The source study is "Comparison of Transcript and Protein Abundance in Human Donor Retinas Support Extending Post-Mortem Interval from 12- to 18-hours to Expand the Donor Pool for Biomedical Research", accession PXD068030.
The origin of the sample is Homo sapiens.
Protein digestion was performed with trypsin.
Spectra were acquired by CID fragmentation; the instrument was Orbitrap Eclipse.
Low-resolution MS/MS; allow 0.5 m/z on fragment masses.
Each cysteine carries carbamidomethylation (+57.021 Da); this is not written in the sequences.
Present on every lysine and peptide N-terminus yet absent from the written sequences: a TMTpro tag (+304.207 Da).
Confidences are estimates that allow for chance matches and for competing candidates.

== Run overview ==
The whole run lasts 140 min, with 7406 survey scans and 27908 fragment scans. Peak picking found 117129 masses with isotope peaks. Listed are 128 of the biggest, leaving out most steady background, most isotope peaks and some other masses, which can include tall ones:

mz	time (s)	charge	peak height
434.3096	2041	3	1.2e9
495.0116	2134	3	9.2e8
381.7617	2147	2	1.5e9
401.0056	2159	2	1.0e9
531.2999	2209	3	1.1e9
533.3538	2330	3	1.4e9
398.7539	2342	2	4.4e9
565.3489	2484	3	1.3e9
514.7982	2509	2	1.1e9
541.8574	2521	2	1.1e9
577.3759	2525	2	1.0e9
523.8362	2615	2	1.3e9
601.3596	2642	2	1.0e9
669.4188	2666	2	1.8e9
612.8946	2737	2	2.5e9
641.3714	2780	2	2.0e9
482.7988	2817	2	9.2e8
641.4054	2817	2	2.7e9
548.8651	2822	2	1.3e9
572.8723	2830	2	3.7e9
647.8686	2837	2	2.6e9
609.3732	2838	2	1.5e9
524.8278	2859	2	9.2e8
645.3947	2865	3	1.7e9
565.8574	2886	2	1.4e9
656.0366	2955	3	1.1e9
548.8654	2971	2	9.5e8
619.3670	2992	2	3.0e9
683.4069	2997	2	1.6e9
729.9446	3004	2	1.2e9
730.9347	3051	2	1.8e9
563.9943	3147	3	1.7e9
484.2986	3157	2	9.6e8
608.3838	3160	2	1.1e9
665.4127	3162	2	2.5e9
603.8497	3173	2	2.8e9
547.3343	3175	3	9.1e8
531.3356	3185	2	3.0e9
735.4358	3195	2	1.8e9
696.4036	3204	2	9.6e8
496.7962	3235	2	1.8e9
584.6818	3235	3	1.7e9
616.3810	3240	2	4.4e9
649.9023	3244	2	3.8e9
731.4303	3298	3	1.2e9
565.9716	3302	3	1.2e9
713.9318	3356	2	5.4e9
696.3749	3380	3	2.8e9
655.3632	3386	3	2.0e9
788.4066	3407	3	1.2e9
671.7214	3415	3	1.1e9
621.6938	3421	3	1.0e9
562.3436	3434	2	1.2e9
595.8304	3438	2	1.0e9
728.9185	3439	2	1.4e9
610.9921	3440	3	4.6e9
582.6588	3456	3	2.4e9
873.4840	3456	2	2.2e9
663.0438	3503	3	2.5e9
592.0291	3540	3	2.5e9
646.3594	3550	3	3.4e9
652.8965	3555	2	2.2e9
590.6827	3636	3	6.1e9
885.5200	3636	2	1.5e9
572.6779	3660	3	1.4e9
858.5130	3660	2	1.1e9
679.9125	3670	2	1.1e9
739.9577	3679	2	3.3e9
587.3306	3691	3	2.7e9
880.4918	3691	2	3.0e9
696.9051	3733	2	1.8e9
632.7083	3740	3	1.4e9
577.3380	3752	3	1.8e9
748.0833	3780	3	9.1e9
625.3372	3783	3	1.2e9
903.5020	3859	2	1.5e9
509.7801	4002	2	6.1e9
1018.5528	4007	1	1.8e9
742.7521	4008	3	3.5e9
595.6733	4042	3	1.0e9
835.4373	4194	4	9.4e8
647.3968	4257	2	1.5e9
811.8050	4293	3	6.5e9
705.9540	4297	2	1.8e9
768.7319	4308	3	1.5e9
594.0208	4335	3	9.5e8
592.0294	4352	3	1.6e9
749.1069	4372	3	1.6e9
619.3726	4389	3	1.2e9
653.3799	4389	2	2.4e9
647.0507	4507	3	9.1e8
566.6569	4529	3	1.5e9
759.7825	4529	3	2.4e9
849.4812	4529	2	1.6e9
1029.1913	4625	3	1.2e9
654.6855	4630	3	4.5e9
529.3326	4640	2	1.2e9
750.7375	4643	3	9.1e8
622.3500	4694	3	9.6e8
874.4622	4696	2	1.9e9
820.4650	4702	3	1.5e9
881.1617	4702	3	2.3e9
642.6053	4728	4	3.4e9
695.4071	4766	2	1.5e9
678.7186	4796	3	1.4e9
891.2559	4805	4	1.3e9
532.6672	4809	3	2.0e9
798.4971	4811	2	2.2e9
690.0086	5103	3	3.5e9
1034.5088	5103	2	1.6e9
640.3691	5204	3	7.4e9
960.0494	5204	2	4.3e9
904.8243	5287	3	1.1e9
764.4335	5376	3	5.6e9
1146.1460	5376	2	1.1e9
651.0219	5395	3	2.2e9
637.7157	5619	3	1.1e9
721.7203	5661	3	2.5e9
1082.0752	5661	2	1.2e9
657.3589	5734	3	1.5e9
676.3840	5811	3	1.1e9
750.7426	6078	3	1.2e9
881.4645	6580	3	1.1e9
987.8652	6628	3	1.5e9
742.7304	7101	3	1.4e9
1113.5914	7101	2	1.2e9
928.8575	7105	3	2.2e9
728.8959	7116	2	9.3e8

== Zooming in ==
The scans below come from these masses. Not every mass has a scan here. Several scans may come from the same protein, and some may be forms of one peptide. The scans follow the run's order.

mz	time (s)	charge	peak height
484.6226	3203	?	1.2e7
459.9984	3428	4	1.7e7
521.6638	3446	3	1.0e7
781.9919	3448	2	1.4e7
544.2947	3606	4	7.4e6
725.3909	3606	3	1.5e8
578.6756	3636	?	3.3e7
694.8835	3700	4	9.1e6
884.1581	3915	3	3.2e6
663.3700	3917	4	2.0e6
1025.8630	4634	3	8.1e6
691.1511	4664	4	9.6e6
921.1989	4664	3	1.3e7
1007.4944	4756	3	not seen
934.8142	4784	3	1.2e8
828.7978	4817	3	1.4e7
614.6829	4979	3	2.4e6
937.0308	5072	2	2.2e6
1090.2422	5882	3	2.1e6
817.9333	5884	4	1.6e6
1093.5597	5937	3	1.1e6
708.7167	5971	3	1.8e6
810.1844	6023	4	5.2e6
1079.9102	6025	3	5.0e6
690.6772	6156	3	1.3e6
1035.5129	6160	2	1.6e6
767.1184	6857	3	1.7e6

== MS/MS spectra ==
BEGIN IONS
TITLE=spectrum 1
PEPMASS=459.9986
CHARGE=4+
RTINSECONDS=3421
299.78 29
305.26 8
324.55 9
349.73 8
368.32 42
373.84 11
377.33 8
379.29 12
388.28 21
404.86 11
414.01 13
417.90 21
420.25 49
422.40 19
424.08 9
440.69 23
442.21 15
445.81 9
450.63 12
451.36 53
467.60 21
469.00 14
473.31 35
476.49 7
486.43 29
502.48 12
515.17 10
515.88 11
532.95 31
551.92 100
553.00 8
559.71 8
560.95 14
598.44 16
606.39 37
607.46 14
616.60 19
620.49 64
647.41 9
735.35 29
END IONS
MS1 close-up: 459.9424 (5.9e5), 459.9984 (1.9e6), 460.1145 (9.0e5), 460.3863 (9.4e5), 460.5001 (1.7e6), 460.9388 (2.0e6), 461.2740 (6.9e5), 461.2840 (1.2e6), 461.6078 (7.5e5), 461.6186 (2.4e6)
Ranking:
1. DWEMHVHFK (confidence 0.99)
Ion assignments: 299.78 = y2++, 417.90 = y4++, 420.25 = b1+, 451.36 = y1+, 473.31 = y8+++, 486.43 = y5++, 502.48 = b5++, 551.92 = b6++ or y6++, 598.44 = y2+, 606.39 = b2+, 607.46 = b2+ isotope, 616.60 = y7++, 620.49 = b7++, 735.35 = b3+

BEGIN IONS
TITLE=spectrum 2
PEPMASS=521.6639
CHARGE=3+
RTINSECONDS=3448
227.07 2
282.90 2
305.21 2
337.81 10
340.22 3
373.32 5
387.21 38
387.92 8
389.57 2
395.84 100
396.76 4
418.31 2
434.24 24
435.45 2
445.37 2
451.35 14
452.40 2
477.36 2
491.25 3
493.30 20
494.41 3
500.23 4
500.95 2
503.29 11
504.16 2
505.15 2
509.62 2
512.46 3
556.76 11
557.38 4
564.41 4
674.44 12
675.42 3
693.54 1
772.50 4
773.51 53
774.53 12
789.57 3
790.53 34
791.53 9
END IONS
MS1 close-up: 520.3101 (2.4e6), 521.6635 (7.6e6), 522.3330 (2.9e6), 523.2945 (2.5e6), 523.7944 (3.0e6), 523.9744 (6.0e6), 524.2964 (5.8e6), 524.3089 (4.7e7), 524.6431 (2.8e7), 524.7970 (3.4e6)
Ranking:
1. LQQVPELK (confidence 0.99)
Ion assignments: 337.81 = b3++, 387.21 = b4++, 395.84 = y4++, 418.31 = b1+, 434.24 = y1-NH3+, 445.37 = y5++, 451.35 = y1+, 452.40 = y1+ isotope, 556.76 = b7++, 564.41 = y2+, 674.44 = b3+, 772.50 = y4-H2O+, 773.51 = b4+, 774.53 = b4+ isotope, 790.53 = y4+, 791.53 = y4+ isotope

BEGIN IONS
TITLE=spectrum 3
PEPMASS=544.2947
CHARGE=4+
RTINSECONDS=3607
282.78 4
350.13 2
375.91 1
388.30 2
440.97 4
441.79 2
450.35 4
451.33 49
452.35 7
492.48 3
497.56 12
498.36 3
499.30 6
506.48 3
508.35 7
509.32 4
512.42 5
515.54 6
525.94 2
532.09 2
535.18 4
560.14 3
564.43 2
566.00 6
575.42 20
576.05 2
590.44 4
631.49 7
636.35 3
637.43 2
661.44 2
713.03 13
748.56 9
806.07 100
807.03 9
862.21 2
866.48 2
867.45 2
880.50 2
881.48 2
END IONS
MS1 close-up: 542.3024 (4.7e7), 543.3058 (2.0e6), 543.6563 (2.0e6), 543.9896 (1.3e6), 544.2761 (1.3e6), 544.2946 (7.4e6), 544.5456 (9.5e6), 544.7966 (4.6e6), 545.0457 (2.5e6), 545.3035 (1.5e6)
Ranking:
1. FNECGHVLYADIK (confidence 0.98)
Ion assignments: 451.33 = y1+, 564.43 = y2+, 631.49 = b8++, 661.44 = y3-H2O+, 713.03 = b9++, 748.56 = b10++, 806.07 = b11++

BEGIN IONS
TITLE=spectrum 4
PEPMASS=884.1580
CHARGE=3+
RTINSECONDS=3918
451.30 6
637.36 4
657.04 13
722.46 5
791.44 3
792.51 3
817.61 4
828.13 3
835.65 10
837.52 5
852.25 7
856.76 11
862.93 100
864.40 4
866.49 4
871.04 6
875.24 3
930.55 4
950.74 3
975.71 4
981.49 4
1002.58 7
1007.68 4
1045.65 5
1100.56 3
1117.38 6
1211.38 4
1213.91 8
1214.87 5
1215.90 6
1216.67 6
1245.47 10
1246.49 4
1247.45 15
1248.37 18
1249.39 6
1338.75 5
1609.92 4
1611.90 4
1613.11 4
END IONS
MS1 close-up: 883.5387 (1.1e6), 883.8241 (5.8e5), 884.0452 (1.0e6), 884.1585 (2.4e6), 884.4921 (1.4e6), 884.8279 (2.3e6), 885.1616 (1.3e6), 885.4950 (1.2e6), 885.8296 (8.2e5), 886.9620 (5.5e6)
Ranking:
1. LTVM[Oxidation]TDLEDKNEWK (confidence 0.90)
Ion assignments: 451.30 = y1+, 637.36 = y2+, 657.04 = y5++, 835.65 = y8++, 866.49 = b5+, 981.49 = b6+, 1007.68 = b12++, 1100.56 = b13++, 1117.38 = y13++, 1338.75 = b9+

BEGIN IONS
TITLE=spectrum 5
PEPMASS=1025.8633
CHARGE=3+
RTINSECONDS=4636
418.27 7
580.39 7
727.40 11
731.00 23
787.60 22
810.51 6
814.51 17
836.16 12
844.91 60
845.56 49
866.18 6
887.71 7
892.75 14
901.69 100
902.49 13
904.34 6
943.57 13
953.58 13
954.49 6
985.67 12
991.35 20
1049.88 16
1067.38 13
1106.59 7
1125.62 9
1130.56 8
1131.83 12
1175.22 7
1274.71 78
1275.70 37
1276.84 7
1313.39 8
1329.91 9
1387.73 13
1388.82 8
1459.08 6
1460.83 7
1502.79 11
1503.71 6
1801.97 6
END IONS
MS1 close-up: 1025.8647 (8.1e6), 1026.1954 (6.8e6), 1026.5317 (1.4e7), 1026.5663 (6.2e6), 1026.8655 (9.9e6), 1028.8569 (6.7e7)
Ranking:
1. LPSAHTCFNQLDLPAYESFEK (confidence 0.99)
Ion assignments: 418.27 = b1+, 580.39 = y2+, 727.40 = y3+, 731.00 = b10++, 787.60 = b11++, 810.51 = b5+, 814.51 = y4+, 836.16 = b12-H2O++, 844.91 = b12++, 892.75 = b13-H2O++, 901.69 = b13++, 943.57 = y5+, 985.67 = b15++, 1067.38 = b16++, 1106.59 = y6+, 1131.83 = b17++, 1175.22 = b18++, 1274.71 = y8+, 1275.70 = y8+ isotope, 1313.39 = b20++, 1329.91 = y20++, 1387.73 = y9+, 1388.82 = y9+ isotope, 1460.83 = b10+, 1502.79 = y10+, 1503.71 = y10+ isotope, 1801.97 = b13+

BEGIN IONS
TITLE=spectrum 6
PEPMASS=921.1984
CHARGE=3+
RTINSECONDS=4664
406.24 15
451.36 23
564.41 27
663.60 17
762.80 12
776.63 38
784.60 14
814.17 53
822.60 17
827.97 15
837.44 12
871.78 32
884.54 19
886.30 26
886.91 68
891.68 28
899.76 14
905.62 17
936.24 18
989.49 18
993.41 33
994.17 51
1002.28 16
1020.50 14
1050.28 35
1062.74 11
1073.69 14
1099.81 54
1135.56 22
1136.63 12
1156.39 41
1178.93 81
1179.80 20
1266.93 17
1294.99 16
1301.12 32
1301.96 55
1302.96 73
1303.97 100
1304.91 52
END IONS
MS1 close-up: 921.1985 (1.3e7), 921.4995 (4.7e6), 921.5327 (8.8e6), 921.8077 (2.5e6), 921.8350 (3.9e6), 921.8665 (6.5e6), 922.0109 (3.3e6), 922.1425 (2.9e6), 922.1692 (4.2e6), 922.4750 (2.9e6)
Ranking:
1. TPISSDDDKGFVDLVIK (confidence 0.99)
Ion assignments: 406.24 = b1+, 451.36 = y1+, 564.41 = y2+, 663.60 = y3+, 776.63 = y4+, 784.60 = b9++, 814.17 = y9++, 871.78 = y10++, 886.91 = b11++, 891.68 = y5+, 905.62 = b6+, 936.24 = b12++, 993.41 = b13++, 1020.50 = b7+, 1050.28 = b14++, 1073.69 = y14++, 1099.81 = b15++, 1135.56 = b8+, 1136.63 = b8+ isotope, 1156.39 = b16++, 1178.93 = y16++

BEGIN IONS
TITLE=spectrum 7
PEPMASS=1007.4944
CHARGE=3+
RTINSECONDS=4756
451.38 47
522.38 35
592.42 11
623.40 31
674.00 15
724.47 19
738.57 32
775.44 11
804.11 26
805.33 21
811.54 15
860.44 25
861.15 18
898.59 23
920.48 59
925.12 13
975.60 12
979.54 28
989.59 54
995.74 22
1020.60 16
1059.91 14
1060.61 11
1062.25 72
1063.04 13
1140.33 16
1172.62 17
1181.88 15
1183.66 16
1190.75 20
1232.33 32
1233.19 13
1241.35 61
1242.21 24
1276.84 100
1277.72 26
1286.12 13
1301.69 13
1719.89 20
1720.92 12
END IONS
Ranking:
1. AATNVQMYYEMIENCSSTTAK (confidence 0.99)
Ion assignments: 451.38 = y1+, 522.38 = y2+, 592.42 = b8++, 623.40 = y3+, 674.00 = b9++, 724.47 = y4+, 738.57 = b10++, 804.11 = b11++, 811.54 = y5+, 860.44 = b12++, 898.59 = y6+, 925.12 = b13++, 1020.60 = b7+, 1062.25 = b15++, 1140.33 = b17-H2O++, 1172.62 = y8+, 1183.66 = b8+, 1190.75 = b18-H2O++, 1241.35 = b19-H2O++, 1276.84 = b20-H2O++, 1301.69 = y9+, 1719.89 = b12+, 1720.92 = b12+ isotope

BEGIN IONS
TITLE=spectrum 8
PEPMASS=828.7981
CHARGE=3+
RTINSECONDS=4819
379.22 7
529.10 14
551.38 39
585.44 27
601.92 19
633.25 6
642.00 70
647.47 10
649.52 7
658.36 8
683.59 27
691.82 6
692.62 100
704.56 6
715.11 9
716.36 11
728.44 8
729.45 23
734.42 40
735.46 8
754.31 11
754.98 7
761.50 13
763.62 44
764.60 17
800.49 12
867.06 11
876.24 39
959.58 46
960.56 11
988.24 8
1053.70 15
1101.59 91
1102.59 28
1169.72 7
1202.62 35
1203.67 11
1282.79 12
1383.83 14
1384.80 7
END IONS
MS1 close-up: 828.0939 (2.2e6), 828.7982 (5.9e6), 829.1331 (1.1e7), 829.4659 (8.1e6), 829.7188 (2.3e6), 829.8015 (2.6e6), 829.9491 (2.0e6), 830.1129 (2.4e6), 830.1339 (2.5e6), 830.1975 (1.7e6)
Ranking:
1. AGTLSPQPLLTPQDPTALGFR (confidence 0.99)
Ion assignments: 379.22 = y3+, 529.10 = b8++, 551.38 = y10++, 585.44 = b9++, 601.92 = y11++, 642.00 = b10++, 647.47 = b4+, 649.52 = y12-H2O++, 658.36 = y12++, 683.59 = b11-H2O++, 692.62 = b11++, 715.11 = y13++, 716.36 = b5-H2O+, 734.42 = b5+, 735.46 = b5+ isotope, 761.50 = y7+, 763.62 = y14++, 867.06 = y16-H2O++, 876.24 = y16++, 959.58 = b7+, 960.56 = b7+ isotope, 988.24 = b17-H2O++, 1053.70 = b18++, 1101.59 = y10+, 1102.59 = y10+ isotope, 1169.72 = b9+, 1202.62 = y11+, 1203.67 = y11+ isotope, 1282.79 = b10+, 1383.83 = b11+, 1384.80 = b11+ isotope

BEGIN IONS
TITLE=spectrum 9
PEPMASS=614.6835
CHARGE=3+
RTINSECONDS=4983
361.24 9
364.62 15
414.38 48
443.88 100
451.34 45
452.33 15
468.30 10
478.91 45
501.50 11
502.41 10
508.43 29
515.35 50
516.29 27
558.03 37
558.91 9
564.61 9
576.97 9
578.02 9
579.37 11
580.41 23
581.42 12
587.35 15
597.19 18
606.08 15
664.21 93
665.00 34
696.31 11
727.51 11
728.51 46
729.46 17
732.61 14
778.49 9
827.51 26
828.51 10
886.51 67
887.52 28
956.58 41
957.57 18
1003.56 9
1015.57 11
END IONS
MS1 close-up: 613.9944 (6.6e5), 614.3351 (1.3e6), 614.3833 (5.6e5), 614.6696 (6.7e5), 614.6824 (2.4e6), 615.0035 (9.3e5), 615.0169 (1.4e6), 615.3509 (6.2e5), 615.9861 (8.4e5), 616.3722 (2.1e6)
Ranking:
1. YFLVEPVDTLSVR (confidence 0.75)
Ion assignments: 361.24 = y3+, 443.88 = y8++, 468.30 = b1+, 508.43 = y9++, 558.03 = y10++, 576.97 = b7++, 587.35 = a2+, 728.51 = b3+, 729.46 = b3+ isotope, 732.61 = b10-H2O++, 827.51 = b4+, 828.51 = b4+ isotope, 886.51 = y8+, 887.52 = y8+ isotope, 956.58 = b5+, 957.57 = b5+ isotope, 1015.57 = y9+

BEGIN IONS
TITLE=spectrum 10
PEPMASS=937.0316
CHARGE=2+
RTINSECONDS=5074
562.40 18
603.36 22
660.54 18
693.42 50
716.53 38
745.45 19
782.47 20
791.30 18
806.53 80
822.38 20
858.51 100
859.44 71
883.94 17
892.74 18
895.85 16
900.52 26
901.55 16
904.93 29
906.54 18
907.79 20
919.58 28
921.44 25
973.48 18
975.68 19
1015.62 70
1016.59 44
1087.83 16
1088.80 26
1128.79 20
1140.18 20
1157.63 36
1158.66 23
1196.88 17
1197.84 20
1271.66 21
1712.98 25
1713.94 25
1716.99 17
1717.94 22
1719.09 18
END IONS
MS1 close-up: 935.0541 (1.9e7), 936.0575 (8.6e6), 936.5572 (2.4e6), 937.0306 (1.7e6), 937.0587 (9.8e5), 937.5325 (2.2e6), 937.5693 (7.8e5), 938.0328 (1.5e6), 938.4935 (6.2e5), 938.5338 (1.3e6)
Ranking:
1. GQLIALDLPMAVGDR (confidence 0.90)
Ion assignments: 603.36 = b3+, 716.53 = b4+, 745.45 = y7+, 858.51 = y8+, 859.44 = y8+ isotope, 900.52 = b6+, 901.55 = b6+ isotope, 973.48 = y9+, 1015.62 = b7+, 1016.59 = b7+ isotope, 1128.79 = b8+, 1157.63 = y11+, 1158.66 = y11+ isotope

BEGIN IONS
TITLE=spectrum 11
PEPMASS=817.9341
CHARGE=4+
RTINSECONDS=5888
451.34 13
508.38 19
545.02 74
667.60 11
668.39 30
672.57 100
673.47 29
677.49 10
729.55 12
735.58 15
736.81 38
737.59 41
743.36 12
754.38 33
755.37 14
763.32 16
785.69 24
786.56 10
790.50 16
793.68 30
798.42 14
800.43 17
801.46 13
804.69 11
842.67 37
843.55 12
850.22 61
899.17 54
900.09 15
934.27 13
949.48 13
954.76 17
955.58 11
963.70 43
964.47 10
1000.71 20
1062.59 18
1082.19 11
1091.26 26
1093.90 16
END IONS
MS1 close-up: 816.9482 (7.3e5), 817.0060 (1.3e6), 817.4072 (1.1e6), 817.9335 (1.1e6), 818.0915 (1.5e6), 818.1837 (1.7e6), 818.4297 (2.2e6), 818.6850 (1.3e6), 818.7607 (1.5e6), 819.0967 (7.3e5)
Ranking:
1. SWEEIIGNTDYAIEPGTPPLLCGK (confidence 0.90)
Ion assignments: 451.34 = y1+, 508.38 = y2+, 545.02 = y7++, 668.39 = y3+, 672.57 = y10++, 793.68 = y12++, 842.67 = b12++, 899.17 = b13++, 949.48 = b5+, 963.70 = b14++, 1062.59 = b6+, 1082.19 = b17-H2O++, 1091.26 = b17++

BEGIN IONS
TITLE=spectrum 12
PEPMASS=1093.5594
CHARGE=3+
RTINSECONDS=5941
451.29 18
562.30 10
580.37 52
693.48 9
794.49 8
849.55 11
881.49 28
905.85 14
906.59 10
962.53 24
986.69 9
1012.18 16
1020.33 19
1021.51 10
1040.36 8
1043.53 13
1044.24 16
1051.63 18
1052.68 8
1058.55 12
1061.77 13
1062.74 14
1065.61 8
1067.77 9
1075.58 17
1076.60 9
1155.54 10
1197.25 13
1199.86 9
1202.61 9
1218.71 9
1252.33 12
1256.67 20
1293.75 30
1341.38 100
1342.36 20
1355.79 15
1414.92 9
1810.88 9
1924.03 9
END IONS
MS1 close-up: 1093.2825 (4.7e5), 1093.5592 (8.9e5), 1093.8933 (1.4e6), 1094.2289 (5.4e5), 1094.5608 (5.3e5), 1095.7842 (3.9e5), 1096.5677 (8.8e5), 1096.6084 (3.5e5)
Ranking:
1. NFAMIGLGCGEGGEIIVTDMDTIEK (confidence 0.90)
Ion assignments: 451.29 = y1+, 562.30 = y2-H2O+, 580.37 = y2+, 693.48 = y3+, 794.49 = y4+, 849.55 = b14++, 881.49 = b5+, 905.85 = b15++, 962.53 = b16++, 1012.18 = b17++, 1051.63 = b7+, 1052.68 = b7+ isotope, 1062.74 = b18++, 1155.54 = y7+, 1199.86 = y20++, 1256.67 = y8+, 1293.75 = b22++, 1341.38 = b23-H2O++, 1355.79 = y9+, 1414.92 = b24++, 1810.88 = b15+, 1924.03 = b16+

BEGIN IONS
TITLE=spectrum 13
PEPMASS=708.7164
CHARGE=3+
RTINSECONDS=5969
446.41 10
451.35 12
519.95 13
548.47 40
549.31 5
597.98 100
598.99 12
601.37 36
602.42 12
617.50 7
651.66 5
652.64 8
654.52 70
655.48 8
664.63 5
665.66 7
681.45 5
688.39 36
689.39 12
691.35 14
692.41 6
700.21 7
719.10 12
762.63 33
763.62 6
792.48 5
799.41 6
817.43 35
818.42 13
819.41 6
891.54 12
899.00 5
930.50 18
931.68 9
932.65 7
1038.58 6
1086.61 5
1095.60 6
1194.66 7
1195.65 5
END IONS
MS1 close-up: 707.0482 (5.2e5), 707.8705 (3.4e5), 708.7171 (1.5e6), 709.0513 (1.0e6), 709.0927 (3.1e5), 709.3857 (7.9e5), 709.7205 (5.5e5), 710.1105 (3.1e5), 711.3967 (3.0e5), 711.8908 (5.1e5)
Ranking:
1. MIDQVFGVLESPELSR (confidence 0.99)
Ion assignments: 446.41 = b5++, 519.95 = b6++, 548.47 = b7++, 597.98 = b8++, 601.37 = y5+, 602.42 = y5+ isotope, 617.50 = y11++, 654.52 = b9++, 688.39 = y6+, 689.39 = y6+ isotope, 719.10 = b10++, 762.63 = b11++, 792.48 = b4+, 799.41 = y7-H2O+, 817.43 = y7+, 818.42 = y7+ isotope, 891.54 = b5+, 930.50 = y8+, 931.68 = y8+ isotope, 1038.58 = b6+, 1086.61 = y10+, 1095.60 = b7+, 1194.66 = b8+, 1195.65 = b8+ isotope

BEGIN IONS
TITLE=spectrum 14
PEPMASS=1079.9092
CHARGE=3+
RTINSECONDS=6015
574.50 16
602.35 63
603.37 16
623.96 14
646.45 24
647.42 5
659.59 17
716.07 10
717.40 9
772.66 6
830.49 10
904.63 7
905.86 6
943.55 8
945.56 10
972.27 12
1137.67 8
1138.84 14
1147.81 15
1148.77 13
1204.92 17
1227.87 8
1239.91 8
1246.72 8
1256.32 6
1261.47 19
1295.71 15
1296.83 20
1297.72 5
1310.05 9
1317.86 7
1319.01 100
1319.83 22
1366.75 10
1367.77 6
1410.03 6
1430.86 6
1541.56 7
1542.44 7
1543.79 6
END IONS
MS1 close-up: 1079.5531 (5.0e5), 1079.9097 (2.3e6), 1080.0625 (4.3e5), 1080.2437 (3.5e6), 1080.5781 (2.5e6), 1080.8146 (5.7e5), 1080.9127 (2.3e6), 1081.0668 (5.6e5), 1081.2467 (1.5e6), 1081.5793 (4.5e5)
Ranking:
1. DLLPSDMAVALLEAQAGTGHIIDPATSAR (confidence 0.99)
Ion assignments: 574.50 = b8++, 602.35 = y6+, 603.37 = y6+ isotope, 623.96 = b9++, 646.45 = b3+, 647.42 = b3+ isotope, 659.59 = b10++, 717.40 = y7+, 772.66 = b12++, 830.49 = y8+ or b5+, 904.63 = y18++, 943.55 = y9+, 945.56 = b6+, 972.27 = b16++, 1137.67 = y11+, 1204.92 = b21++ or y24++, 1246.72 = b9+, 1261.47 = b22++, 1295.71 = y13+, 1296.83 = y26++, 1317.86 = b10+, 1319.01 = b23++, 1366.75 = y14+, 1367.77 = y14+ isotope, 1410.03 = y28++, 1430.86 = b11+, 1543.79 = b12+

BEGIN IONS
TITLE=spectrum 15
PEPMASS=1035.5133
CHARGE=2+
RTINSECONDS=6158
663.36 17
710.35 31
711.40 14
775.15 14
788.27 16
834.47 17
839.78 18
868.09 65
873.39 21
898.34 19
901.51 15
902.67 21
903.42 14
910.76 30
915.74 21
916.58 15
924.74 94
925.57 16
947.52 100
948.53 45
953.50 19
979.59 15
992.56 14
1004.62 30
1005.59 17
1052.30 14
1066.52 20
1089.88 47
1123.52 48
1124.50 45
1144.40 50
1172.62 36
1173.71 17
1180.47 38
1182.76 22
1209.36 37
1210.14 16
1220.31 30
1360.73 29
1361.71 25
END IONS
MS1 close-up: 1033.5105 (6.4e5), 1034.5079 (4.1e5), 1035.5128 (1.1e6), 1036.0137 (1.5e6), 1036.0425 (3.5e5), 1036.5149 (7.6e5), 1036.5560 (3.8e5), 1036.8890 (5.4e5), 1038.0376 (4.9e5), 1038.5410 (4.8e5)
Ranking:
1. GIGMGNIGPAGMGMEGIGF (confidence 0.90)
Ion assignments: 663.36 = b4+, 710.35 = y7+, 711.40 = y7+ isotope, 834.47 = b6+, 898.34 = y9+, 947.52 = b7+, 948.53 = b7+ isotope, 1004.62 = b8+, 1005.59 = b8+ isotope, 1066.52 = y11+, 1123.52 = y12+, 1172.62 = b10+, 1173.71 = b10+ isotope, 1360.73 = b12+, 1361.71 = b12+ isotope

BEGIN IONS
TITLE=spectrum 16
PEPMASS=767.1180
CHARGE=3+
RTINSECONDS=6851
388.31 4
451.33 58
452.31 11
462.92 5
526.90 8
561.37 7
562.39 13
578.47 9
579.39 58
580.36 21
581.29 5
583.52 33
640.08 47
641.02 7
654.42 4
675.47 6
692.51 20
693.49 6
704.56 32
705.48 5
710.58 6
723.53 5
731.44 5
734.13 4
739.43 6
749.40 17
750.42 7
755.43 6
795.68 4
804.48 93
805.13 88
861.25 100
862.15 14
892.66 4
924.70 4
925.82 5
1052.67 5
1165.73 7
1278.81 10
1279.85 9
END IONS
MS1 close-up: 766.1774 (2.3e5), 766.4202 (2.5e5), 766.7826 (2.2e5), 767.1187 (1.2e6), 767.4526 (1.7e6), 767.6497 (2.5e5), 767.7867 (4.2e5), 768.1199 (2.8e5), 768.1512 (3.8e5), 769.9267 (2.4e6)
Ranking:
1. IYTELQLIEEALQK (confidence 0.99)
Ion assignments: 451.33 = y1+, 452.31 = y1+ isotope, 561.37 = y2-H2O+, 562.39 = y2-NH3+, 579.39 = y2+, 580.36 = y2+ isotope, 583.52 = b7++, 640.08 = b8++, 654.42 = a3+, 675.47 = y3-NH3+, 692.51 = y3+, 693.49 = y3+ isotope, 704.56 = b9++, 795.68 = b11-H2O++, 804.48 = b11++, 861.25 = b12++, 892.66 = y5+, 924.70 = b5+, 1052.67 = b6+, 1165.73 = b7+, 1278.81 = b8+, 1279.85 = b8+ isotope

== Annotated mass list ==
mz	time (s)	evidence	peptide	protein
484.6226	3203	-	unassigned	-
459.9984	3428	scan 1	DWEMHVHFK	LMAN2
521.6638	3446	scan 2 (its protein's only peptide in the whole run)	LQQVPELK	TBC1D17 (rests on one peptide)
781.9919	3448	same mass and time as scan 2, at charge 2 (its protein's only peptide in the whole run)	LQQVPELK	TBC1D17 (rests on one peptide)
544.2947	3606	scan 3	FNECGHVLYADIK	HNRNPM
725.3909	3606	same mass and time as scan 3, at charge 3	FNECGHVLYADIK	HNRNPM
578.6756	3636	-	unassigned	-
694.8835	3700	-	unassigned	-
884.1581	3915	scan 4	LTVM[Oxidation]TDLEDKNEWK	LMAN2
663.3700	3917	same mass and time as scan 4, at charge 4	LTVM[Oxidation]TDLEDKNEWK	LMAN2
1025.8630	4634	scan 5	LPSAHTCFNQLDLPAYESFEK	HUWE1
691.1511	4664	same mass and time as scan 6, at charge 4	TPISSDDDKGFVDLVIK	CYB5R3
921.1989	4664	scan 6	TPISSDDDKGFVDLVIK	CYB5R3
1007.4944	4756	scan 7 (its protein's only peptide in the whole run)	AATNVQMYYEMIENCSSTTAK	GPR37 (rests on one peptide)
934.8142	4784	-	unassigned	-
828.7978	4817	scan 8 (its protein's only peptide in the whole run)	AGTLSPQPLLTPQDPTALGFR	PCP2 (rests on one peptide)
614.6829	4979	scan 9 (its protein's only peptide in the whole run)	YFLVEPVDTLSVR (uncertain)	NEO1, if the peptide is right (rests on one peptide)
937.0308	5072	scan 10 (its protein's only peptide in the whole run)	GQLIALDLPMAVGDR	SCN7A (rests on one peptide)
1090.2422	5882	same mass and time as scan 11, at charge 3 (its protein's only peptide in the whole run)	SWEEIIGNTDYAIEPGTPPLLCGK	WDR17 (rests on one peptide)
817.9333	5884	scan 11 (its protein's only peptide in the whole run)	SWEEIIGNTDYAIEPGTPPLLCGK	WDR17 (rests on one peptide)
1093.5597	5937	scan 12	NFAMIGLGCGEGGEIIVTDMDTIEK	UBA1
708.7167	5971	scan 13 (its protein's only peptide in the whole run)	MIDQVFGVLESPELSR	CEP170B (rests on one peptide)
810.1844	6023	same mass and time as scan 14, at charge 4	DLLPSDMAVALLEAQAGTGHIIDPATSAR	PLEC
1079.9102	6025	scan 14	DLLPSDMAVALLEAQAGTGHIIDPATSAR	PLEC
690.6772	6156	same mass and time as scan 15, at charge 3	GIGMGNIGPAGMGMEGIGF	HNRNPM
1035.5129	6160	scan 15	GIGMGNIGPAGMGMEGIGF	HNRNPM
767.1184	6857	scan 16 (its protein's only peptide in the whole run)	IYTELQLIEEALQK	CDC23 (rests on one peptide)

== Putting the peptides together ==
- Scans 1 and 4: 2 peptides of Vesicular integral-membrane protein VIP36 (LMAN2, Q12907). These scans cover residues 111-119 and 224-237 of its 356 residues.
- Scans 3 and 15: 2 peptides of Heterogeneous nuclear ribonucleoprotein M (HNRNPM, P52272). These scans cover residues 323-341 and 673-685 of its 730 residues.